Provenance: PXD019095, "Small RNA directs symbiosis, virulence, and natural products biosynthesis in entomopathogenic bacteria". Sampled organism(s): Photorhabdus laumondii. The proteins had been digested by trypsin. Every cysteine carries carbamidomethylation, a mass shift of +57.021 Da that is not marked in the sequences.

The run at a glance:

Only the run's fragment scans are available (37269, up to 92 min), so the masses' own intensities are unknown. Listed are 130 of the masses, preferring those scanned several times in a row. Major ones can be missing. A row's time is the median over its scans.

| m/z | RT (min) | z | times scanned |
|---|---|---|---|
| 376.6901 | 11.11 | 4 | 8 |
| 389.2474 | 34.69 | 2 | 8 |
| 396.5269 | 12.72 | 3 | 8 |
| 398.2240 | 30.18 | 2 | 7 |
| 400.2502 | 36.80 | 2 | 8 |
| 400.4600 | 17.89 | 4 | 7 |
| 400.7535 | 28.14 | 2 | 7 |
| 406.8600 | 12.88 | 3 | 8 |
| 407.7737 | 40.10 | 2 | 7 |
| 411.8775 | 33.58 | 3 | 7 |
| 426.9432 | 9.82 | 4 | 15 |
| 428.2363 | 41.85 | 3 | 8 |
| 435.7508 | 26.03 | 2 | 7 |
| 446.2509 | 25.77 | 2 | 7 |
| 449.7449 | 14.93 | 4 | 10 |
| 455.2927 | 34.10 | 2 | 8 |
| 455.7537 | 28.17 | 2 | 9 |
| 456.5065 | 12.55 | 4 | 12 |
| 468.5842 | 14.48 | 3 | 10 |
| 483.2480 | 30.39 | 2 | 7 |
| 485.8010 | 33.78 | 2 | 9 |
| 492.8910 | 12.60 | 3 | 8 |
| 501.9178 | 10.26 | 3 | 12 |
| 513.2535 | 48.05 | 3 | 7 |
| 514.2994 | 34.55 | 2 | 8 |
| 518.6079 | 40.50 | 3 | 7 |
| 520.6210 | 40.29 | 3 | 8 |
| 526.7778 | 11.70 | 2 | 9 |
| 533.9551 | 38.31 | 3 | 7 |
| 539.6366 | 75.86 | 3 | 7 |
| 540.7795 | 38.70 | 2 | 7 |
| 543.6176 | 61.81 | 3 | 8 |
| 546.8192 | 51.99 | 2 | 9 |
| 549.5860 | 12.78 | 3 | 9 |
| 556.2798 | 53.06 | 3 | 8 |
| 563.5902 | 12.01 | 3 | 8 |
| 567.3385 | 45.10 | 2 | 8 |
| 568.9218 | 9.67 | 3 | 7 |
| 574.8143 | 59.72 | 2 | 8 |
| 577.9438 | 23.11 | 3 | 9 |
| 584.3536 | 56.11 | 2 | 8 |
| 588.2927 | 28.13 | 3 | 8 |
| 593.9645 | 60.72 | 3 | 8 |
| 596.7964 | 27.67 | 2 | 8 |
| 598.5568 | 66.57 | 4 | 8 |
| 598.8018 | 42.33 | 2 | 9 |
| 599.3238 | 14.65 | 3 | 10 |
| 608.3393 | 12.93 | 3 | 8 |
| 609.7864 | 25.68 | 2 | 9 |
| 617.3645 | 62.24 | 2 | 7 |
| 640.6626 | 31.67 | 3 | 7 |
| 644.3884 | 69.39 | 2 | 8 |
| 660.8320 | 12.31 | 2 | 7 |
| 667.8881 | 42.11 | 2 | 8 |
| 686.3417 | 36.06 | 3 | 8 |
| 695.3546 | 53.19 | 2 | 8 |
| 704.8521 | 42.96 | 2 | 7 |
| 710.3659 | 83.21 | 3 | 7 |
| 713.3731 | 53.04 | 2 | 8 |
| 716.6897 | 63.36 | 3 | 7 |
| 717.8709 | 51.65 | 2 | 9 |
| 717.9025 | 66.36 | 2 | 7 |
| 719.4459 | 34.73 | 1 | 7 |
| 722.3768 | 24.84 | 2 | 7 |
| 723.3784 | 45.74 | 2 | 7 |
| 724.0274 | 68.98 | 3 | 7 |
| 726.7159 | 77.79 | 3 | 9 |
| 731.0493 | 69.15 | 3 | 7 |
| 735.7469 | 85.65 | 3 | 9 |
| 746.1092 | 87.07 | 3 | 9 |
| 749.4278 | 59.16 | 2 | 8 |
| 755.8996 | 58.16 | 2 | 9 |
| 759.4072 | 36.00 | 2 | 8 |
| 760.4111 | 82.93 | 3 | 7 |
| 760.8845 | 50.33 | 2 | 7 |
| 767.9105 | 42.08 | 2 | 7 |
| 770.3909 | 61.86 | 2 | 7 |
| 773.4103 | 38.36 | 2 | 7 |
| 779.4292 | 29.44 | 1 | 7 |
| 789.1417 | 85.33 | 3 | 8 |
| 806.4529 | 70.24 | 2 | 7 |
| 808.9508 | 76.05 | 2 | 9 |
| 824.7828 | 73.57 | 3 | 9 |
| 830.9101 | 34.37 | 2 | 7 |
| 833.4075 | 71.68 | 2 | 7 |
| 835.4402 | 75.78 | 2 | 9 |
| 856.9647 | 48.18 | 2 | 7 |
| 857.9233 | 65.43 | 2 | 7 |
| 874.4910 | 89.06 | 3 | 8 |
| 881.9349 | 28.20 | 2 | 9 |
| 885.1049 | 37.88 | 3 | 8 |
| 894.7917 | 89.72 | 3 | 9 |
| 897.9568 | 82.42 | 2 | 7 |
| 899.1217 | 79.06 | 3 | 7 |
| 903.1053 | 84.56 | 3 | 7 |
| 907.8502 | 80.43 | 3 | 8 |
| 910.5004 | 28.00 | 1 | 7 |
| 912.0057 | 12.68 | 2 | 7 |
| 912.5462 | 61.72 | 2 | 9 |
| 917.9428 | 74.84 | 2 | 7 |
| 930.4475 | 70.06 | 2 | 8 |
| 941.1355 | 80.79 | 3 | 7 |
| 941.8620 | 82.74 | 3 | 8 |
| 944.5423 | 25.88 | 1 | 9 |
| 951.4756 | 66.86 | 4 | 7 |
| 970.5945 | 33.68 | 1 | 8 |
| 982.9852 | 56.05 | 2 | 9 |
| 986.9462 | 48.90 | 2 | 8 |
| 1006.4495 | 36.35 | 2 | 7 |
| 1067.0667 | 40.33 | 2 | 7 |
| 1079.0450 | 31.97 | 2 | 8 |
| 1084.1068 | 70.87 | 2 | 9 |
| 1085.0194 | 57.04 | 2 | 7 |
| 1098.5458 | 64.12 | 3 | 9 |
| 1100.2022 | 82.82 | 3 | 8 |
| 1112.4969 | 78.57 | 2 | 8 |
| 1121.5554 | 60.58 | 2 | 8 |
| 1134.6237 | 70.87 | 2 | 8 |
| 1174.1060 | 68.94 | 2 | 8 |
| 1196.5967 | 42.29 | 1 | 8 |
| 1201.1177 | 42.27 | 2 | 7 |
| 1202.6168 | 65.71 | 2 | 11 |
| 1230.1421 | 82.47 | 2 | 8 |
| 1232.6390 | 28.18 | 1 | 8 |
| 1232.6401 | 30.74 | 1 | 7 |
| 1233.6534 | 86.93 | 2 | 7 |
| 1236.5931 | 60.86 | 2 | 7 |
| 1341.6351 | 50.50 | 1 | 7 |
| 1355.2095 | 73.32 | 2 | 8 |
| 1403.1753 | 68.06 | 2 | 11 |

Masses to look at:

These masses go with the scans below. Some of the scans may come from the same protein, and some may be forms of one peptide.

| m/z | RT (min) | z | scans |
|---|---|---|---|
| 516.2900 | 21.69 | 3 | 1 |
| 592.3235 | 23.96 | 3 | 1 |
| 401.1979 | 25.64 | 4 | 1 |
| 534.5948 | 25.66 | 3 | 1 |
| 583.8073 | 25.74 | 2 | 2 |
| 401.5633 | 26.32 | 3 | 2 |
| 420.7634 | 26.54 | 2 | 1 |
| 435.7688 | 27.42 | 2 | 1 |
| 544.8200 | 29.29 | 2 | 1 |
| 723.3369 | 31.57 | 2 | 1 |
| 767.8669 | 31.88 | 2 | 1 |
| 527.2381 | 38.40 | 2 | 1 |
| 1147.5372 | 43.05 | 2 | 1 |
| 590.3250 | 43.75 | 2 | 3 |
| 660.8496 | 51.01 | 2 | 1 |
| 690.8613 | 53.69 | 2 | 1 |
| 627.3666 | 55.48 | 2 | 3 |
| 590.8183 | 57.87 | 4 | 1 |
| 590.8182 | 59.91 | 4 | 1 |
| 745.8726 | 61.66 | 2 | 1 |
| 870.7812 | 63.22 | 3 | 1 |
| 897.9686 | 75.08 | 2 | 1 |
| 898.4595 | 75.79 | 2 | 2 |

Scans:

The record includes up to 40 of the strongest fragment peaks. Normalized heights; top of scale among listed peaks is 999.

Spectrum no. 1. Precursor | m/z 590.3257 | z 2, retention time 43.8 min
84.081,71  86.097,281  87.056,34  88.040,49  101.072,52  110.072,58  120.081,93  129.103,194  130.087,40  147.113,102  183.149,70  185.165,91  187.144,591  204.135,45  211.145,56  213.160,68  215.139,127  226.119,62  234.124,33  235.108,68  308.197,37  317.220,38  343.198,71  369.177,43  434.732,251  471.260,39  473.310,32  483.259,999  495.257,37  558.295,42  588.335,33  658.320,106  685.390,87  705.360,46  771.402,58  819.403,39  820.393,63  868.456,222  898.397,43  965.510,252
Likeliest peptide: TIPPIYSFNK
P(correct): 0.99
Source protein: Uncharacterized protein (GPY51_05955, A0A6L9JKI9)
Labelled peaks: [(483.259, "y(8)++"), (187.144, "a(2)+"), (86.097, "immonium L/I"), (965.510, "y(8)+"), (434.732, "y(7)++"), (868.456, "y(7)+"), (129.103, "y(1)-H2O+"), (215.139, "b(2)+"), (658.320, "y(5)+"), (147.113, "y(1)+"), (120.081, "immonium F"), (685.390, "b(6)+"), (84.081, "immonium K-NH3"), (183.149, "internal IP-CO"), (235.108, "internal SF"), (771.402, "y(6)+"), (211.145, "internal IP"), (705.360, "internal PPIYSF"), (558.295, "internal PPIYS"), (130.087, "y(1)-NH3+"), (471.260, "internal PPIY"), (495.257, "y(4)+"), (308.197, "internal IPP"), (87.056, "immonium N")]

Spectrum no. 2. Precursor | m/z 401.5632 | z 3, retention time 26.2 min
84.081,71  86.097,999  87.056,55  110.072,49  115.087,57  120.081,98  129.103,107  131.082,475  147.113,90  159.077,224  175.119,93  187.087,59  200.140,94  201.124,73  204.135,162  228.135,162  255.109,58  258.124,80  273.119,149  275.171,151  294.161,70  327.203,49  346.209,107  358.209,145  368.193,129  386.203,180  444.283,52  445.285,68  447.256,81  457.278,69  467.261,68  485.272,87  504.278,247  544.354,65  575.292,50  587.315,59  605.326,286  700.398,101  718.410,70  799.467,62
Likeliest peptide: SAGGIVLTGTAAGK
P(correct): 0.99
Source protein: Co-chaperonin GroES (groES, Q7MAZ6)
Labelled peaks: [(86.097, "immonium L/I"), (131.082, "a(2)+"), (605.326, "y(7)+"), (504.278, "y(6)+"), (159.077, "b(2)+"), (386.203, "b(5)+"), (204.135, "y(2)+"), (228.135, "internal GGI"), (275.171, "y(3)+"), (273.119, "b(4)+"), (358.209, "a(5)+"), (368.193, "b(5)-H2O+"), (129.103, "y(1)-H2O+"), (346.209, "y(4)+"), (700.398, "y(8)-H2O+"), (147.113, "y(1)+"), (485.272, "b(6)+"), (447.256, "y(5)+"), (84.081, "immonium K-NH3"), (294.161, "y(7)-H2O++"), (718.410, "y(8)+"), (457.278, "a(6)+"), (467.261, "b(6)-H2O+"), (799.467, "y(9)-H2O+"), (587.315, "y(7)-H2O+"), (255.109, "b(4)-H2O+"), (327.203, "internal GGIV")]

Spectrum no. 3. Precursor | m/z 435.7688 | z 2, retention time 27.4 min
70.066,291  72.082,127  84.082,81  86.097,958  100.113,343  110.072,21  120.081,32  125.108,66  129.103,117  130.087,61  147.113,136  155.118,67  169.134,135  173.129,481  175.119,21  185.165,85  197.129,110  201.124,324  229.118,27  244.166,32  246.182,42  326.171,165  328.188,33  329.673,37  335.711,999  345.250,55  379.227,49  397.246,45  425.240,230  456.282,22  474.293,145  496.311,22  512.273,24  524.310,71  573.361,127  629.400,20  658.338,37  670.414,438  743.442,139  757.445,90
Likeliest peptide: LSPVEVVK
P(correct): 0.99
Source protein: Pyridoxine/pyridoxamine 5'-phosphate oxidase (pdxH, Q7N3W5)
Labelled peaks: [(335.711, "y(6)++"), (86.097, "immonium L/I"), (173.129, "a(2)+"), (670.414, "y(6)+"), (201.124, "b(2)+"), (70.066, "immonium P"), (425.240, "internal PVEV"), (326.171, "internal PVE"), (474.293, "y(4)+"), (147.113, "y(1)+"), (169.134, "internal PV-CO"), (573.361, "y(5)+"), (72.082, "immonium V"), (129.103, "y(1)-H2O+"), (197.129, "internal PV"), (757.445, "y(7)+"), (84.082, "immonium K-NH3"), (524.310, "internal PVEVV"), (130.087, "y(1)-NH3+"), (345.250, "y(3)+"), (379.227, "y(7)++"), (397.246, "b(4)+"), (246.182, "y(2)+"), (328.188, "internal VEV"), (229.118, "internal VE"), (456.282, "y(4)-H2O+")]

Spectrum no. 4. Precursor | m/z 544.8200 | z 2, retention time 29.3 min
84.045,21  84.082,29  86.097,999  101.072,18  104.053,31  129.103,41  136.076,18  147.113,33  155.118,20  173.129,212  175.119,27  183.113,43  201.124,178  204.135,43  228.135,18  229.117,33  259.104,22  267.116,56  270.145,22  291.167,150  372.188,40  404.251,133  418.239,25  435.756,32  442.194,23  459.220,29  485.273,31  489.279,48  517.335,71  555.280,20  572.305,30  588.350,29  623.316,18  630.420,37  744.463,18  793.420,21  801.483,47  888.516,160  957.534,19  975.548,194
Likeliest peptide: ISSGNLIISGK
P(correct): 0.99
Source protein: Uncharacterized protein (GPY51_05955, A0A6L9JKI9)
Labelled peaks: [(86.097, "immonium L/I"), (173.129, "a(2)+"), (975.548, "y(10)+"), (201.124, "b(2)+"), (888.516, "y(9)+"), (291.167, "y(3)+"), (404.251, "y(4)+"), (517.335, "y(5)+"), (801.483, "y(8)+"), (204.135, "y(2)+"), (183.113, "b(2)-H2O+"), (129.103, "y(1)-H2O+"), (372.188, "internal SGNL"), (630.420, "y(6)+"), (147.113, "y(1)+"), (435.756, "y(9)-H2O++"), (572.305, "b(6)+"), (459.220, "b(5)+"), (84.082, "immonium K-NH3"), (442.194, "b(5)-NH3+"), (259.104, "internal SGN"), (270.145, "b(3)-H2O+"), (555.280, "b(6)-NH3+"), (957.534, "y(10)-H2O+"), (228.135, "internal NL"), (744.463, "y(7)+")]

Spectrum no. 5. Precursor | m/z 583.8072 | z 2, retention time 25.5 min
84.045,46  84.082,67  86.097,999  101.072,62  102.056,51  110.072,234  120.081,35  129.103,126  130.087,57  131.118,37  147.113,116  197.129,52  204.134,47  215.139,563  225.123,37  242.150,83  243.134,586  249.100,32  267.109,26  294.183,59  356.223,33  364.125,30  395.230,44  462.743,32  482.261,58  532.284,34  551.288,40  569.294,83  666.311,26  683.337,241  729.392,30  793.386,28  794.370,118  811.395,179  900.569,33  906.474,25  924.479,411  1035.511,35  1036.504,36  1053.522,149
Likeliest peptide: IELQNSSTFK
P(correct): 0.99
Source protein: Uncharacterized protein (GPY51_05955, A0A6L9JKI9)
Labelled peaks: [(86.097, "immonium L/I"), (243.134, "b(2)+"), (215.139, "a(2)+"), (924.479, "y(8)+"), (683.337, "y(6)+"), (811.395, "y(7)+"), (1053.522, "y(9)+"), (129.103, "y(1)-H2O+"), (794.370, "y(7)-NH3+"), (147.113, "y(1)+"), (569.294, "y(5)+"), (242.150, "internal LQ"), (84.082, "immonium K-NH3"), (101.072, "immonium Q"), (294.183, "y(2)+"), (482.261, "y(4)+"), (130.087, "y(1)-NH3+"), (102.056, "immonium E"), (84.045, "immonium E-H2O"), (395.230, "y(3)+"), (551.288, "y(5)-H2O+"), (225.123, "b(2)-H2O+"), (1036.504, "y(9)-NH3+"), (120.081, "immonium F"), (1035.511, "y(9)-H2O+"), (462.743, "y(8)++"), (793.386, "y(7)-H2O+"), (666.311, "y(6)-NH3+"), (906.474, "y(8)-H2O+")]

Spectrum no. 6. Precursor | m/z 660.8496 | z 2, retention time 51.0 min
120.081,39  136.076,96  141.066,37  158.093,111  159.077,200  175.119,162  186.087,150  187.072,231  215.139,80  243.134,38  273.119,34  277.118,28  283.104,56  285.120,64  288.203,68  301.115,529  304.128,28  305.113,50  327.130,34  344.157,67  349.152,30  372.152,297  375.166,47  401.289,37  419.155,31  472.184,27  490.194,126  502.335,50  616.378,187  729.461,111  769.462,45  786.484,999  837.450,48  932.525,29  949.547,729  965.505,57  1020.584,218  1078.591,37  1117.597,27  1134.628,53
Likeliest peptide: DANAYGLNTLLR
P(correct): 0.99
Source protein: Uncharacterized protein (GPY51_05955, A0A6L9JKI9)
Labelled peaks: [(786.484, "y(7)+"), (949.547, "y(8)+"), (301.115, "b(3)+"), (372.152, "b(4)+"), (187.072, "b(2)+"), (1020.584, "y(9)+"), (159.077, "a(2)+"), (616.378, "y(5)+"), (175.119, "y(1)+"), (186.087, "internal AN"), (729.461, "y(6)+"), (158.093, "y(1)-NH3+"), (136.076, "immonium Y"), (215.139, "internal TL"), (288.203, "y(2)+"), (344.157, "a(4)+"), (283.104, "b(3)-H2O+"), (1134.628, "y(10)+"), (502.335, "y(4)+"), (769.462, "y(7)-NH3+"), (401.289, "y(3)+"), (273.119, "a(3)+"), (349.152, "internal NAY"), (932.525, "y(8)-NH3+"), (1117.597, "y(10)-NH3+")]

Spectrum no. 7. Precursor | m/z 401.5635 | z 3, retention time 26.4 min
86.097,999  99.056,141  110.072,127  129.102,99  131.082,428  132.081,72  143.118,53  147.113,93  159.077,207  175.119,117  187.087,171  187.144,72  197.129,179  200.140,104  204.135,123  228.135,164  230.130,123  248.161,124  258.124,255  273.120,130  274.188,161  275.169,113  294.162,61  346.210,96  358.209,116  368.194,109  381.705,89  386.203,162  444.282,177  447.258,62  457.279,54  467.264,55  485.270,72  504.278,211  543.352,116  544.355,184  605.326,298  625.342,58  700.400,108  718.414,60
The same precursor as scan 2 and at about the same time. The peaks in common include scan 2's y(1)+, y(2)+, y(3)+, y(4)+, y(5)+, y(6)+, y(7)+ and y(8)+.
Likeliest peptide: SAGGIVLTGTAAGK
P(correct): 0.99
Source protein: Co-chaperonin GroES (groES, Q7MAZ6)
Labelled peaks: [(86.097, "immonium L/I"), (131.082, "a(2)+"), (605.326, "y(7)+"), (504.278, "y(6)+"), (159.077, "b(2)+"), (228.135, "internal GGI"), (386.203, "b(5)+"), (273.120, "b(4)+"), (204.135, "y(2)+"), (358.209, "a(5)+"), (275.169, "y(3)+"), (368.194, "b(5)-H2O+"), (700.400, "y(8)-H2O+"), (129.102, "y(1)-H2O+"), (346.210, "y(4)+"), (147.113, "y(1)+"), (485.270, "b(6)+"), (447.258, "y(5)+"), (294.162, "y(7)-H2O++"), (718.414, "y(8)+"), (467.264, "b(6)-H2O+"), (457.279, "a(6)+")]

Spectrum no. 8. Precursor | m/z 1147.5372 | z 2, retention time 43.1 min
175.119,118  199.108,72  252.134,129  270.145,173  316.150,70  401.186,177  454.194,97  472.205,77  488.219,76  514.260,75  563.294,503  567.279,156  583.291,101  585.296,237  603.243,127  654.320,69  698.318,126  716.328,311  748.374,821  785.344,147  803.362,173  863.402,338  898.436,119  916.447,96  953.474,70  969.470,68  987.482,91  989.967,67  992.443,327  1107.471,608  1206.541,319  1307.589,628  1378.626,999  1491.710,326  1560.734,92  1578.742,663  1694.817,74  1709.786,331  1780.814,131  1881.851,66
Likeliest peptide: LSDPTAMSIATVDEN(deam)GQPYQR
P(correct): 0.99
Source protein: Pyridoxine/pyridoxamine 5'-phosphate oxidase (pdxH, Q7N3W5)
Labelled peaks: [(1378.626, "y(12)+"), (748.374, "y(6)+"), (1578.742, "y(14)+"), (1307.589, "y(11)+"), (1107.471, "y(9)+"), (563.294, "y(4)+"), (863.402, "y(7)+"), (1709.786, "y(15)+"), (992.443, "y(8)+"), (1491.710, "y(13)+"), (1206.541, "y(10)+"), (716.328, "b(7)+"), (401.186, "internal PTAM"), (803.362, "b(8)+"), (270.145, "internal PTA"), (567.279, "b(6)-H2O+"), (785.344, "b(8)-H2O+"), (1780.814, "y(16)+"), (252.134, "internal PTA-H2O"), (698.318, "b(7)-H2O+"), (898.436, "b(9)-H2O+"), (175.119, "y(1)+"), (916.447, "b(9)+"), (1560.734, "y(14)-H2O+"), (987.482, "b(10)+"), (488.219, "internal PTAMS"), (199.108, "internal PT"), (316.150, "b(3)+"), (969.470, "b(10)-H2O+"), (989.967, "y(18)++")]

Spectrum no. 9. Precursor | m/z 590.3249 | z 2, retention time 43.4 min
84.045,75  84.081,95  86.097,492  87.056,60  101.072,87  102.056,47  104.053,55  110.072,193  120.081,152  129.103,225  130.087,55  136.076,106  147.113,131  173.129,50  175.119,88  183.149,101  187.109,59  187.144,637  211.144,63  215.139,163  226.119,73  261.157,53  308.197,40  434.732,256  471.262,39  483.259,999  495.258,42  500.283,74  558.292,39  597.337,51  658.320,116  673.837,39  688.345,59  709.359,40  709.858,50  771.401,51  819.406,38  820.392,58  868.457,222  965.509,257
The same precursor as scan 1 and at about the same time. The peaks in common include that scan's y(1)+, y(4)+, y(5)+, y(6)+, y(7)+, y(7)++, y(8)+ and y(8)++.
Likeliest peptide: TIPPIYSFNK
P(correct): 0.99
Source protein: Uncharacterized protein (GPY51_05955, A0A6L9JKI9)
Labelled peaks: [(483.259, "y(8)++"), (187.144, "a(2)+"), (86.097, "immonium L/I"), (965.509, "y(8)+"), (434.732, "y(7)++"), (129.103, "y(1)-H2O+"), (868.457, "y(7)+"), (215.139, "b(2)+"), (120.081, "immonium F"), (147.113, "y(1)+"), (658.320, "y(5)+"), (136.076, "immonium Y"), (183.149, "internal IP-CO"), (84.081, "immonium K-NH3"), (211.144, "internal IP"), (87.056, "immonium N"), (130.087, "y(1)-NH3+"), (261.157, "y(2)+"), (771.401, "y(6)+"), (495.258, "y(4)+"), (308.197, "internal IPP"), (471.262, "internal PPIY"), (558.292, "internal PPIYS")]

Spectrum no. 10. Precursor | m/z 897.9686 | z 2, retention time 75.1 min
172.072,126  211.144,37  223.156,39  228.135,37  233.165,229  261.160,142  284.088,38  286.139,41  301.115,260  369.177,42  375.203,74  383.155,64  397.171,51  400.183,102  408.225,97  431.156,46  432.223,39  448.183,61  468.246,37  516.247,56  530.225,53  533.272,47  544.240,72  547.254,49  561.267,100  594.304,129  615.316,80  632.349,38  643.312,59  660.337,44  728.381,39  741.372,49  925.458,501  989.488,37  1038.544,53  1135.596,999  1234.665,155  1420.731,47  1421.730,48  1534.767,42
Likeliest peptide: FLNGEVPLPSFWGGFK
P(correct): 0.99
Source protein: Pyridoxine/pyridoxamine 5'-phosphate oxidase (pdxH, Q7N3W5)
Labelled peaks: [(1135.596, "y(10)+"), (925.458, "y(8)+"), (301.115, "internal NGE"), (233.165, "a(2)+"), (1234.665, "y(11)+"), (261.160, "b(2)+"), (594.304, "y(5)+"), (172.072, "internal NG"), (400.183, "internal NGEV"), (561.267, "b(5)+"), (408.225, "y(4)+"), (375.203, "b(3)+"), (544.240, "b(5)-NH3+"), (643.312, "b(6)-NH3+"), (1038.544, "y(9)+"), (741.372, "y(6)+"), (1421.730, "y(13)+ 13C"), (1420.731, "y(13)+"), (533.272, "a(5)+"), (660.337, "b(6)+"), (1534.767, "y(14)+"), (286.139, "internal GEV"), (432.223, "b(4)+"), (728.381, "internal PLPSFW"), (632.349, "a(6)+"), (211.144, "internal PL"), (228.135, "internal LN")]

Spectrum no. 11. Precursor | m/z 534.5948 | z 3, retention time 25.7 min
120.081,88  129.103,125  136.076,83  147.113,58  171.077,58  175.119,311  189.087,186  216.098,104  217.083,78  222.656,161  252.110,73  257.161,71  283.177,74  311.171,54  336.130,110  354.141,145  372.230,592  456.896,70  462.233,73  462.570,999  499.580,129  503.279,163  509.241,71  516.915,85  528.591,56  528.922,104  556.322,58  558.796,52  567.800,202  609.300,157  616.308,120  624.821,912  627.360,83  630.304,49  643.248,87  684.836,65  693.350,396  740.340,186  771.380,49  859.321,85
Likeliest peptide: SEHNEFDVAELRR
P(correct): 0.99
Source protein: Pyridoxine/pyridoxamine 5'-phosphate oxidase (pdxH, Q7N3W5)
Labelled peaks: [(462.570, "y(11)+++"), (624.821, "y(10)++"), (372.230, "y(6)++"), (693.350, "y(11)++"), (175.119, "y(1)+"), (567.800, "y(9)++"), (189.087, "a(2)+"), (503.279, "y(8)++"), (222.656, "y(3)++"), (354.141, "b(3)+"), (616.308, "y(10)-NH3++"), (336.130, "b(3)-H2O+"), (528.922, "precursor-NH3+++"), (120.081, "immonium F"), (859.321, "b(7)+"), (627.360, "y(5)-NH3+"), (217.083, "b(2)+"), (252.110, "internal HN"), (684.836, "y(11)-NH3++"), (556.322, "y(4)-NH3+"), (528.591, "precursor-H2O+++"), (558.796, "y(9)-H2O++")]

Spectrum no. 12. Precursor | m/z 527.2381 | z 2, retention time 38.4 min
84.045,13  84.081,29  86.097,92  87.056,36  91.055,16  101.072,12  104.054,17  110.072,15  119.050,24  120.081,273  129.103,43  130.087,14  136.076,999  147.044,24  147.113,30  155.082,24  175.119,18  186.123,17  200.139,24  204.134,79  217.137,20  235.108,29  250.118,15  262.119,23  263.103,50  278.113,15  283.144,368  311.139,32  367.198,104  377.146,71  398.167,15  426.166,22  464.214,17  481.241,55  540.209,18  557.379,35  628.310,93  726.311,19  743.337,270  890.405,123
Likeliest peptide: YFDFNYGK
P(correct): 0.99
Source protein: Uncharacterized protein (GPY51_05955, A0A6L9JKI9)
Labelled peaks: [(136.076, "immonium Y"), (283.144, "a(2)+"), (120.081, "immonium F"), (743.337, "y(6)+"), (890.405, "y(7)+"), (367.198, "y(3)+"), (628.310, "y(5)+"), (204.134, "y(2)+"), (377.146, "internal DFN"), (481.241, "y(4)+"), (263.103, "internal FD"), (129.103, "y(1)-H2O+"), (87.056, "immonium N"), (311.139, "b(2)+"), (147.113, "y(1)+"), (235.108, "internal FD-CO"), (84.081, "immonium K-NH3"), (262.119, "internal FN"), (426.166, "b(3)+"), (726.311, "y(6)-NH3+"), (540.209, "internal DFNY"), (464.214, "y(4)-NH3+"), (186.123, "y(2)-H2O+"), (398.167, "a(3)+"), (278.113, "internal NY"), (250.118, "internal NY-CO"), (130.087, "y(1)-NH3+")]

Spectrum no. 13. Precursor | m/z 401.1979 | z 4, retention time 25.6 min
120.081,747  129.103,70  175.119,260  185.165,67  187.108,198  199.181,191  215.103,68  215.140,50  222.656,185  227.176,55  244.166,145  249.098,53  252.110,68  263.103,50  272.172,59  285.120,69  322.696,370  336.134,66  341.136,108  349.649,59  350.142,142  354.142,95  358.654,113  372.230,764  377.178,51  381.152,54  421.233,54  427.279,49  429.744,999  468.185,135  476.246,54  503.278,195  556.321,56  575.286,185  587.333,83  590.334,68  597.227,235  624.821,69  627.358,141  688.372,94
Same neutral mass as scan 11, at another charge and at about the same time. Shared peaks include that scan's b(3)+, y(1)+, y(3)++, y(6)++, y(8)++ and y(10)++.
Likeliest peptide: SEHNEFDVAELRR
P(correct): 0.99
Source protein: Pyridoxine/pyridoxamine 5'-phosphate oxidase (pdxH, Q7N3W5)
Labelled peaks: [(429.744, "y(7)++"), (372.230, "y(6)++"), (120.081, "immonium F"), (322.696, "y(5)++"), (175.119, "y(1)+"), (597.227, "b(5)+"), (187.108, "internal DV-CO"), (503.278, "y(8)++"), (222.656, "y(3)++"), (627.358, "y(5)-NH3+"), (468.185, "b(4)+"), (354.142, "b(3)+"), (624.821, "y(10)++"), (215.103, "internal DV"), (252.110, "internal HN"), (336.134, "b(3)-H2O+"), (556.321, "y(4)-NH3+"), (421.233, "y(7)-NH3++"), (381.152, "internal EHN"), (263.103, "internal FD"), (427.279, "y(3)-NH3+")]

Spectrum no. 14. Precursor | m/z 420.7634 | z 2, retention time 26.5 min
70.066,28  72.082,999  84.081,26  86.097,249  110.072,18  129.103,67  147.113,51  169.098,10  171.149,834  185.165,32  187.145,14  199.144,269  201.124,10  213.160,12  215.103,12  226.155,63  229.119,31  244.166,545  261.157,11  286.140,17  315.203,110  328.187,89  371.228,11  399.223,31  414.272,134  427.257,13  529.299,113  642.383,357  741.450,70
Likeliest peptide: VVIDVAPK
P(correct): 0.99
Source protein: Uncharacterized protein (GPY51_05955, A0A6L9JKI9)
Labelled peaks: [(72.082, "immonium V"), (171.149, "a(2)+"), (244.166, "y(2)+"), (642.383, "y(6)+"), (199.144, "b(2)+"), (86.097, "immonium L/I"), (414.272, "y(4)+"), (529.299, "y(5)+"), (315.203, "y(3)+"), (328.187, "internal VID"), (741.450, "y(7)+"), (129.103, "y(1)-H2O+"), (226.155, "y(2)-H2O+"), (147.113, "y(1)+"), (185.165, "internal VI-CO"), (399.223, "internal IDVA"), (229.119, "internal ID"), (70.066, "immonium P"), (84.081, "immonium K-NH3"), (286.140, "internal DVA"), (427.257, "b(4)+"), (213.160, "internal VI"), (215.103, "internal DV"), (371.228, "y(7)++"), (169.098, "internal AP"), (201.124, "internal ID-CO")]

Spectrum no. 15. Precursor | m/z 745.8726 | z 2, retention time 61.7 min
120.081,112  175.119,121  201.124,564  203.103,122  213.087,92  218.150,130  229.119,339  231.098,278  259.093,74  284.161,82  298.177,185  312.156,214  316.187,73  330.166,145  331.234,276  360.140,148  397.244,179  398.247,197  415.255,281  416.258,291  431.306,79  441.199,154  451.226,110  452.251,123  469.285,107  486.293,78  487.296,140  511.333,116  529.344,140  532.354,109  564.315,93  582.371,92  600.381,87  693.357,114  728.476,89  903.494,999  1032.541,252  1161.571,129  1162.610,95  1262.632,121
Likeliest peptide: DLTEEPIELFER
P(correct): 0.99
Source protein: Pyridoxine/pyridoxamine 5'-phosphate oxidase (pdxH, Q7N3W5)
Labelled peaks: [(903.494, "y(7)+"), (201.124, "a(2)+"), (229.119, "b(2)+"), (231.098, "internal TE"), (1032.541, "y(8)+"), (312.156, "b(3)-H2O+"), (441.199, "b(4)-H2O+"), (360.140, "internal TEE"), (330.166, "b(3)+"), (1161.571, "y(9)+"), (452.251, "y(7)++"), (203.103, "internal TE-CO"), (175.119, "y(1)+"), (1262.632, "y(10)+"), (693.357, "y(5)+"), (120.081, "immonium F"), (451.226, "y(3)+"), (564.315, "y(4)+"), (213.087, "internal TE-H2O"), (259.093, "internal EE")]

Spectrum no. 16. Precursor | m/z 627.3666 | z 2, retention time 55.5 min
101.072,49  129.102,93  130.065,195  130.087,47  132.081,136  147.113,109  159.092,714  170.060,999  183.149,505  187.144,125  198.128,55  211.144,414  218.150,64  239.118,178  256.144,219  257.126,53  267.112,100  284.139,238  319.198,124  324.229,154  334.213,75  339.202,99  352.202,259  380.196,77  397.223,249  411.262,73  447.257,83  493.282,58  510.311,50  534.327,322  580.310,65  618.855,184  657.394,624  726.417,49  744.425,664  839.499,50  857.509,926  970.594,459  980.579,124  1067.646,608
Likeliest peptide: WPILSPLQTAK
P(correct): 0.99
Source protein: Uncharacterized protein (GPY51_05955, A0A6L9JKI9)
Labelled peaks: [(857.509, "y(8)+"), (159.092, "immonium W"), (744.425, "y(7)+"), (657.394, "y(6)+"), (1067.646, "y(10)+"), (183.149, "internal PI-CO"), (970.594, "y(9)+"), (211.144, "internal PI"), (534.327, "y(10)++"), (397.223, "b(3)+"), (284.139, "b(2)+"), (256.144, "a(2)+"), (618.855, "precursor-NH3++"), (324.229, "internal PIL"), (319.198, "y(3)+"), (147.113, "y(1)+"), (339.202, "internal PLQ"), (129.102, "y(1)-H2O+"), (447.257, "y(4)+"), (411.262, "internal PILS"), (218.150, "y(2)+"), (510.311, "b(4)+"), (839.499, "y(8)-H2O+"), (726.417, "y(7)-H2O+"), (101.072, "immonium Q"), (130.087, "y(1)-NH3+")]

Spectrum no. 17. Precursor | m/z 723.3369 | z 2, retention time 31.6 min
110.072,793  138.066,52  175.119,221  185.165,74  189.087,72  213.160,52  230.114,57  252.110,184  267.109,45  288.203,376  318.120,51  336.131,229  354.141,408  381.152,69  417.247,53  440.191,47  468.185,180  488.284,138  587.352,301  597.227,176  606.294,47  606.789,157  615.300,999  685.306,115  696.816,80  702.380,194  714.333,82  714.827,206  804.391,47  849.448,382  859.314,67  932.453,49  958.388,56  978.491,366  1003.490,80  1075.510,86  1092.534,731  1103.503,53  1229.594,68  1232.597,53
Relative to scan 13, this peptide measures about 156.10 Da lighter. Recurring here: scan 13's b(3)+, b(4)+, b(5)+ and y(1)+.
Likeliest peptide: SEHNEFDVAELR
P(correct): 0.99
Source protein: Pyridoxine/pyridoxamine 5'-phosphate oxidase (pdxH, Q7N3W5)
Labelled peaks: [(615.300, "y(10)++"), (110.072, "immonium H"), (1092.534, "y(9)+"), (354.141, "b(3)+"), (849.448, "y(7)+"), (288.203, "y(2)+"), (978.491, "y(8)+"), (587.352, "y(5)+"), (336.131, "b(3)-H2O+"), (175.119, "y(1)+"), (714.827, "precursor-NH3++"), (702.380, "y(6)+"), (252.110, "internal HN"), (468.185, "b(4)+"), (597.227, "b(5)+"), (606.789, "y(10)-NH3++"), (488.284, "y(4)+"), (1075.510, "y(9)-NH3+"), (714.333, "precursor-H2O++"), (189.087, "a(2)+"), (381.152, "internal EHN"), (1229.594, "y(10)+"), (958.388, "b(8)+"), (417.247, "y(3)+"), (606.294, "y(10)-H2O++"), (440.191, "a(4)+"), (267.109, "internal EH")]

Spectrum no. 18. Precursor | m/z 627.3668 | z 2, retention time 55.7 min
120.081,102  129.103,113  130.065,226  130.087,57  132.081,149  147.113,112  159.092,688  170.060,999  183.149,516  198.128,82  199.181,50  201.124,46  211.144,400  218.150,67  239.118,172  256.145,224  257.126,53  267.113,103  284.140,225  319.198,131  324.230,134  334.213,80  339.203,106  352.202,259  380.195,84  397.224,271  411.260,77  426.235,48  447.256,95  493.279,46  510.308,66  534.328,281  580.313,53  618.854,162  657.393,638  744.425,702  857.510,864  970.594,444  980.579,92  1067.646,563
The same precursor as scan 16 and at about the same time. Shared peaks include scan 16's y(3)+, y(4)+, y(6)+, y(7)+, y(8)+, y(9)+, y(10)+ and y(10)++.
Likeliest peptide: WPILSPLQTAK
P(correct): 0.99
Source protein: Uncharacterized protein (GPY51_05955, A0A6L9JKI9)
Labelled peaks: [(857.510, "y(8)+"), (744.425, "y(7)+"), (159.092, "immonium W"), (657.393, "y(6)+"), (1067.646, "y(10)+"), (183.149, "internal PI-CO"), (970.594, "y(9)+"), (211.144, "internal PI"), (534.328, "y(10)++"), (397.224, "b(3)+"), (284.140, "b(2)+"), (256.145, "a(2)+"), (618.854, "precursor-NH3++"), (324.230, "internal PIL"), (319.198, "y(3)+"), (129.103, "y(1)-H2O+"), (147.113, "y(1)+"), (339.203, "internal PLQ"), (447.256, "y(4)+"), (411.260, "internal PILS"), (218.150, "y(2)+"), (510.308, "b(4)+"), (130.087, "y(1)-NH3+"), (426.235, "internal SPLQ"), (201.124, "y(2)-NH3+")]

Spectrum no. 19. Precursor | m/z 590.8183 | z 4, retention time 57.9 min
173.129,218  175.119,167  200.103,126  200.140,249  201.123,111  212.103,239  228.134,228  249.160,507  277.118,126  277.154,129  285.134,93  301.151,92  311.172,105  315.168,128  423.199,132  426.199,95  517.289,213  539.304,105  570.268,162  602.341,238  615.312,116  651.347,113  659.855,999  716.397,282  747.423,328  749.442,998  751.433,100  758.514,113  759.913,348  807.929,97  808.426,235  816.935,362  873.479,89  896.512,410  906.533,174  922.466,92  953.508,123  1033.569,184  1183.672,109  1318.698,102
Likeliest peptide: AGATSLNLNSIDGIHFPLNIHR
P(correct): 0.99
Source protein: Uncharacterized protein (GPY51_05955, A0A6L9JKI9)
Labelled peaks: [(659.855, "y(11)++"), (749.442, "y(6)+"), (896.512, "y(7)+"), (816.935, "y(14)++"), (759.913, "y(13)++"), (716.397, "y(12)++"), (200.140, "internal LN-CO"), (602.341, "y(10)++"), (808.426, "y(14)-NH3++"), (228.134, "internal LN"), (173.129, "internal SL-CO"), (517.289, "y(8)++"), (1033.569, "y(8)+"), (175.119, "y(1)+"), (423.199, "internal DGIH"), (315.168, "internal SLN"), (200.103, "b(3)+"), (615.312, "b(7)+"), (651.347, "y(11)-NH3++"), (201.123, "internal SL"), (539.304, "y(4)+"), (1318.698, "y(11)+"), (807.929, "y(14)-H2O++"), (285.134, "internal HF"), (301.151, "b(4)+"), (873.479, "y(15)++")]

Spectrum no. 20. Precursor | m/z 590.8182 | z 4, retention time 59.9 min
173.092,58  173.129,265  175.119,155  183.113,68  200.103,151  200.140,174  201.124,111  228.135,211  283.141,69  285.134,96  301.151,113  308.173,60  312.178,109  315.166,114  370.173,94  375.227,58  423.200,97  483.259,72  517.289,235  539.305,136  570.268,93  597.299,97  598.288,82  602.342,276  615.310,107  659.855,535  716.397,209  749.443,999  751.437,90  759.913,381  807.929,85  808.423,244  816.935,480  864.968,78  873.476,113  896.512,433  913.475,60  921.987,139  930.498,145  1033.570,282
Same precursor as scan 19, but 2 min later. The peaks in common include scan 19's y(8)+, y(8)++, y(10)++, y(11)++, y(12)++, y(13)++, y(14)++ and y(15)++.
Likeliest peptide: AGATSLNLNSIDGIHFPLNIHR
P(correct): 0.99
Source protein: Uncharacterized protein (GPY51_05955, A0A6L9JKI9)
Labelled peaks: [(749.443, "y(6)+"), (659.855, "y(11)++"), (816.935, "y(14)++"), (896.512, "y(7)+"), (759.913, "y(13)++"), (1033.570, "y(8)+"), (602.342, "y(10)++"), (173.129, "internal SL-CO"), (808.423, "y(14)-NH3++"), (517.289, "y(8)++"), (228.135, "internal LN"), (716.397, "y(12)++"), (200.140, "internal LN-CO"), (175.119, "y(1)+"), (200.103, "b(3)+"), (930.498, "y(16)++"), (921.987, "y(16)-NH3++"), (539.305, "y(4)+"), (315.166, "internal SLN"), (301.151, "b(4)+"), (873.476, "y(15)++"), (201.124, "internal SL"), (312.178, "y(2)+"), (615.310, "b(7)+"), (597.299, "b(7)-H2O+"), (423.200, "internal DGIH"), (285.134, "internal HF"), (370.173, "b(5)-H2O+"), (807.929, "y(14)-H2O++"), (598.288, "b(7)-NH3+"), (864.968, "y(15)-NH3++"), (483.259, "b(6)-H2O+"), (283.141, "b(4)-H2O+"), (183.113, "internal SL-H2O"), (308.173, "internal GIH"), (173.092, "internal AT"), (375.227, "y(6)++")]

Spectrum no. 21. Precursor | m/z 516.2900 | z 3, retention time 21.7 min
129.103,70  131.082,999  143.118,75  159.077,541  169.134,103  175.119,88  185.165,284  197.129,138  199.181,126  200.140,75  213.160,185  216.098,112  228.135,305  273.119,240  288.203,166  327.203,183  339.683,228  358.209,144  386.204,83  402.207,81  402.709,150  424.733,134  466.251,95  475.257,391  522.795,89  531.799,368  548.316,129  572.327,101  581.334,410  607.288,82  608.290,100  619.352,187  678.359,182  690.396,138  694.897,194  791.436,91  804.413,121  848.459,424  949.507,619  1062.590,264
Against scan 7, this peptide measures about 344.18 Da heavier. The peaks in common include that scan's b(2)+, b(4)+ and b(5)+. Shifted by that mass: scan 7's y(2)+ to 548.316 (y(5)+ here), y(3)+ to 619.352 (y(6)+ here), y(4)+ to 690.396 (y(7)+ here), y(5)+ to 791.436 (y(8)+ here), y(6)+ to 848.459 (y(9)+ here).
Likeliest peptide: SAGGIVLTGTAAGKSTR
P(correct): 0.99
Source protein: Co-chaperonin GroES (groES, Q7MAZ6)
Labelled peaks: [(131.082, "a(2)+"), (949.507, "y(10)+"), (159.077, "b(2)+"), (848.459, "y(9)+"), (581.334, "y(12)++"), (475.257, "y(10)++"), (531.799, "y(11)++"), (228.135, "internal GGI"), (185.165, "internal IV-CO"), (1062.590, "y(11)+"), (273.119, "b(4)+"), (694.897, "y(15)++"), (619.352, "y(6)+"), (213.160, "internal IV"), (327.203, "internal GGIV"), (678.359, "b(16)-NH3++"), (358.209, "a(5)+"), (690.396, "y(7)+"), (424.733, "y(9)++"), (548.316, "y(5)+"), (216.098, "b(3)+"), (572.327, "y(12)-H2O++"), (466.251, "y(10)-H2O++"), (791.436, "y(8)+"), (522.795, "y(11)-H2O++"), (175.119, "y(1)+"), (386.204, "b(5)+")]

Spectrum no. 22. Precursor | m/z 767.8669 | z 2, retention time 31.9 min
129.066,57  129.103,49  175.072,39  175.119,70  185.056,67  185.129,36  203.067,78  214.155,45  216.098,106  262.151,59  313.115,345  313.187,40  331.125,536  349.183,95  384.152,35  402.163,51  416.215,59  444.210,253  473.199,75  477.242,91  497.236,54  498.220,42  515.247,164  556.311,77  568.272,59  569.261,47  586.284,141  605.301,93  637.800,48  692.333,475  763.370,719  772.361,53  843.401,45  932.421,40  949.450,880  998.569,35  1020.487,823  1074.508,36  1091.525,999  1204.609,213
Likeliest peptide: DSQIAAWASQQSSR
P(correct): 0.99
Source protein: Pyridoxine/pyridoxamine 5'-phosphate oxidase (pdxH, Q7N3W5)
Labelled peaks: [(1091.525, "y(10)+"), (949.450, "y(8)+"), (1020.487, "y(9)+"), (763.370, "y(7)+"), (331.125, "b(3)+"), (692.333, "y(6)+"), (313.115, "b(3)-H2O+"), (444.210, "b(4)+"), (1204.609, "y(11)+"), (515.247, "b(5)+"), (586.284, "b(6)+"), (216.098, "internal SQ"), (349.183, "y(3)+"), (605.301, "y(5)+"), (477.242, "y(4)+"), (203.067, "b(2)+"), (175.119, "y(1)+"), (185.056, "b(2)-H2O+"), (568.272, "b(6)-H2O+"), (416.215, "a(4)+"), (262.151, "y(2)+"), (497.236, "b(5)-H2O+"), (772.361, "b(7)+"), (569.261, "b(6)-NH3+"), (843.401, "b(8)+"), (498.220, "b(5)-NH3+"), (932.421, "y(8)-NH3+"), (313.187, "internal QIA"), (175.072, "a(2)+"), (185.129, "internal IA"), (1074.508, "y(10)-NH3+")]

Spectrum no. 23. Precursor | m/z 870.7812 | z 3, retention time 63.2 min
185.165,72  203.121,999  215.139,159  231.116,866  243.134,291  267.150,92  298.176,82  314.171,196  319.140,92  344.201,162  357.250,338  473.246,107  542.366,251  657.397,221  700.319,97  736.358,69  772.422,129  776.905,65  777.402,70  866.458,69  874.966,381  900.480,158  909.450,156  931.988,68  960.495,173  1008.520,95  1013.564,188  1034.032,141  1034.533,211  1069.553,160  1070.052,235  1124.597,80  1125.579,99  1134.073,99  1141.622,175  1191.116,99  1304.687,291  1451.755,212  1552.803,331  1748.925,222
Likeliest peptide: none found

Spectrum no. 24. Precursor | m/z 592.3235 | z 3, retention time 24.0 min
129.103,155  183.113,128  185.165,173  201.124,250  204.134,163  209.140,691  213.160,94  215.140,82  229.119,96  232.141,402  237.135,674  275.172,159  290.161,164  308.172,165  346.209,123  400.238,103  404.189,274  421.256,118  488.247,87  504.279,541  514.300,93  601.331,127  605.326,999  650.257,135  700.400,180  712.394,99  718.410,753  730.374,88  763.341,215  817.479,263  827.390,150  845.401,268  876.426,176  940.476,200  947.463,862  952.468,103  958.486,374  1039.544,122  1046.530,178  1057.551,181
Against scan 7, the neutral mass is about 572.28 Da heavier. Recurring here: scan 7's y(2)+, y(3)+, y(4)+, y(6)+, y(7)+ and y(8)+. Moved by the same mass: that scan's b(4)+ to 845.401 (b(9)+ here), b(5)+ to 958.486 (b(10)+ here), b(6)+ to 1057.551 (b(11)+ here).
Likeliest peptide: EVESKSAGGIVLTGTAAGK
P(correct): 0.99
Source protein: Co-chaperonin GroES (groES, Q7MAZ6)
Labelled peaks: [(605.326, "y(7)+"), (718.410, "y(8)+"), (504.279, "y(6)+"), (958.486, "b(10)+"), (845.401, "b(9)+"), (817.479, "y(9)+"), (201.124, "a(2)+"), (940.476, "b(10)-H2O+"), (1057.551, "b(11)+"), (700.400, "y(8)-H2O+"), (185.165, "internal IV-CO"), (204.134, "y(2)+"), (275.172, "y(3)+"), (129.103, "y(1)-H2O+"), (827.390, "b(9)-H2O+"), (346.209, "y(4)+"), (1039.544, "b(11)-H2O+"), (400.238, "y(9)-H2O++"), (229.119, "b(2)+"), (213.160, "internal IV"), (215.140, "internal LT")]

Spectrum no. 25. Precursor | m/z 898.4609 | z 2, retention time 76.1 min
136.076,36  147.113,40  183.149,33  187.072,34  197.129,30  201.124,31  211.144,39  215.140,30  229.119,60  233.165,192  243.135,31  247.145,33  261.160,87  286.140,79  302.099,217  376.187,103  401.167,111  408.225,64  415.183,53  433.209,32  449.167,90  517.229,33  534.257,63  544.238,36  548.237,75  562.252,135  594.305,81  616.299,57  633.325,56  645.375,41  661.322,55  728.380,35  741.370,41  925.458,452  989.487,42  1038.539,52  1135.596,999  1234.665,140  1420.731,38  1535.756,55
Compared with scan 10, the neutral mass is about 0.98 Da heavier. The peaks in common include scan 10's y(4)+, y(5)+, y(6)+, y(8)+, y(9)+, y(10)+, y(11)+ and y(13)+. Shifted by that mass: that scan's b(3)+ to 376.187, b(4)+ to 433.209, b(5)+ to 562.252, b(6)+ to 661.322, y(14)+ to 1535.756.
Likeliest peptide: FLN(deam)GEVPLPSFWGGFK
P(correct): 0.99
Source protein: Pyridoxine/pyridoxamine 5'-phosphate oxidase (pdxH, Q7N3W5)
Labelled peaks: [(1135.596, "y(10)+"), (925.458, "y(8)+"), (302.099, "internal N(deam)GE"), (233.165, "a(2)+"), (1234.665, "y(11)+"), (562.252, "b(5)+"), (401.167, "internal N(deam)GEV"), (376.187, "b(3)+"), (261.160, "b(2)+"), (594.305, "y(5)+"), (286.140, "internal LN(deam)G"), (408.225, "y(4)+"), (534.257, "a(5)+"), (229.119, "internal LN(deam)"), (633.325, "a(6)+"), (661.322, "b(6)+"), (1535.756, "y(14)+"), (415.183, "internal LN(deam)GE"), (1038.539, "y(9)+"), (741.370, "y(6)+"), (147.113, "y(1)+"), (211.144, "internal PL"), (1420.731, "y(13)+"), (544.238, "b(5)-H2O+"), (728.380, "internal PLPSFW"), (187.072, "internal GE"), (183.149, "internal PL-CO"), (433.209, "b(4)+"), (201.124, "internal LN(deam)-CO"), (197.129, "internal VP")]

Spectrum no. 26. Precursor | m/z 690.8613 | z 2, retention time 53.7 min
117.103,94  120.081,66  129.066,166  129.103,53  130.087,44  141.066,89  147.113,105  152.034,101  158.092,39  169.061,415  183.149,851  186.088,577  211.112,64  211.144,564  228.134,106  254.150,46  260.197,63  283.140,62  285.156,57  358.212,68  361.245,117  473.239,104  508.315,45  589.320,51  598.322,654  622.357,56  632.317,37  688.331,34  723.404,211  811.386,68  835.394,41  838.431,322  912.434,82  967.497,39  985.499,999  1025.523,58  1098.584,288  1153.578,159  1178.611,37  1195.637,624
Likeliest peptide: GQPLFDTNFTLK
P(correct): 0.99
Source protein: Uncharacterized protein (GPY51_05955, A0A6L9JKI9)
Labelled peaks: [(985.499, "y(8)+"), (183.149, "internal PL-CO"), (598.322, "y(10)++"), (1195.637, "y(10)+"), (186.088, "b(2)+"), (211.144, "internal PL"), (169.061, "b(2)-NH3+"), (838.431, "y(7)+"), (1098.584, "y(9)+"), (723.404, "y(6)+"), (361.245, "y(3)+"), (147.113, "y(1)+"), (473.239, "internal PLFD"), (358.212, "internal PLF"), (120.081, "immonium F"), (260.197, "y(2)+"), (283.140, "b(3)+"), (622.357, "y(5)+"), (129.103, "y(1)-H2O+"), (589.320, "y(10)-H2O++"), (508.315, "y(4)+"), (130.087, "y(1)-NH3+"), (158.092, "a(2)+"), (967.497, "y(8)-H2O+"), (1178.611, "y(10)-NH3+"), (688.331, "internal PLFDTN")]
Further peaks fit a co-eluting peptide: VQGALTGMMMTLK (2+, m/z 690.86): b(2)+ 228.134, b(3)+ 285.156, y(7)+ 811.386, y(8)+ 912.434, y(9)+ 1025.523, y(11)+ 1153.578

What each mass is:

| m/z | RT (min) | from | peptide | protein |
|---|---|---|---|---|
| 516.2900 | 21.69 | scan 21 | SAGGIVLTGTAAGKSTR | groES |
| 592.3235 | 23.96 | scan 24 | EVESKSAGGIVLTGTAAGK | groES |
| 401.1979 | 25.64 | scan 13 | SEHNEFDVAELRR | pdxH |
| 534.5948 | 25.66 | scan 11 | SEHNEFDVAELRR | pdxH |
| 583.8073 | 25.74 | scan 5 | IELQNSSTFK | Uncharacterized protein (A0A6L9JKI9) |
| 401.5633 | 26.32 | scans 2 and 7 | SAGGIVLTGTAAGK | groES |
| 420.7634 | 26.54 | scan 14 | VVIDVAPK | Uncharacterized protein (A0A6L9JKI9) |
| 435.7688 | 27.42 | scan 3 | LSPVEVVK | pdxH |
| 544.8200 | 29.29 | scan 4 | ISSGNLIISGK | Uncharacterized protein (A0A6L9JKI9) |
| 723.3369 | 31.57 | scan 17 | SEHNEFDVAELR | pdxH |
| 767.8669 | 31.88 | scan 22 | DSQIAAWASQQSSR | pdxH |
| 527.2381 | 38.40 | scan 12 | YFDFNYGK | Uncharacterized protein (A0A6L9JKI9) |
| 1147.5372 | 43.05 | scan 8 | LSDPTAMSIATVDEN(deam)GQPYQR | pdxH |
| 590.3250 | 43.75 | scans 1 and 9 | TIPPIYSFNK | Uncharacterized protein (A0A6L9JKI9) |
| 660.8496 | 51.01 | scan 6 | DANAYGLNTLLR | Uncharacterized protein (A0A6L9JKI9) |
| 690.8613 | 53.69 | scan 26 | GQPLFDTNFTLK | Uncharacterized protein (A0A6L9JKI9) |
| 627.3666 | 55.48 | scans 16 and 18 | WPILSPLQTAK | Uncharacterized protein (A0A6L9JKI9) |
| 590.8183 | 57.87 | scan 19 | AGATSLNLNSIDGIHFPLNIHR | Uncharacterized protein (A0A6L9JKI9) |
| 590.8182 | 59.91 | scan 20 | AGATSLNLNSIDGIHFPLNIHR | Uncharacterized protein (A0A6L9JKI9) |
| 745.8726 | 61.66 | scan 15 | DLTEEPIELFER | pdxH |
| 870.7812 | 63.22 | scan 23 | unknown | - |
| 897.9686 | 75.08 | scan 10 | FLNGEVPLPSFWGGFK | pdxH |
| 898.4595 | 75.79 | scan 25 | FLN(deam)GEVPLPSFWGGFK | pdxH |

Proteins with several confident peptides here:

- Scans 1, 4, 5, 6, 9, 12, 14, 16, 18, 19, 20 and 26: 9 peptides of Uncharacterized protein (GPY51_05955, A0A6L9JKI9). These scans cover residues 27-36, 68-78, 92-102, 123-132, 237-270, 291-310 and 329-336 of its 359 residues.
- Scans 2, 7, 21 and 24: 3 peptides of Co-chaperonin GroES (groES, Q7MAZ6). These scans cover residues 16-37 of its 97 residues.
- Scans 3, 8, 10, 11, 13, 15, 17, 22 and 25: 7 peptides of Pyridoxine/pyridoxamine 5'-phosphate oxidase (pdxH, Q7N3W5). These scans cover residues 2-14, 25-36, 46-66, 120-127, 135-148 and 166-181 of its 217 residues.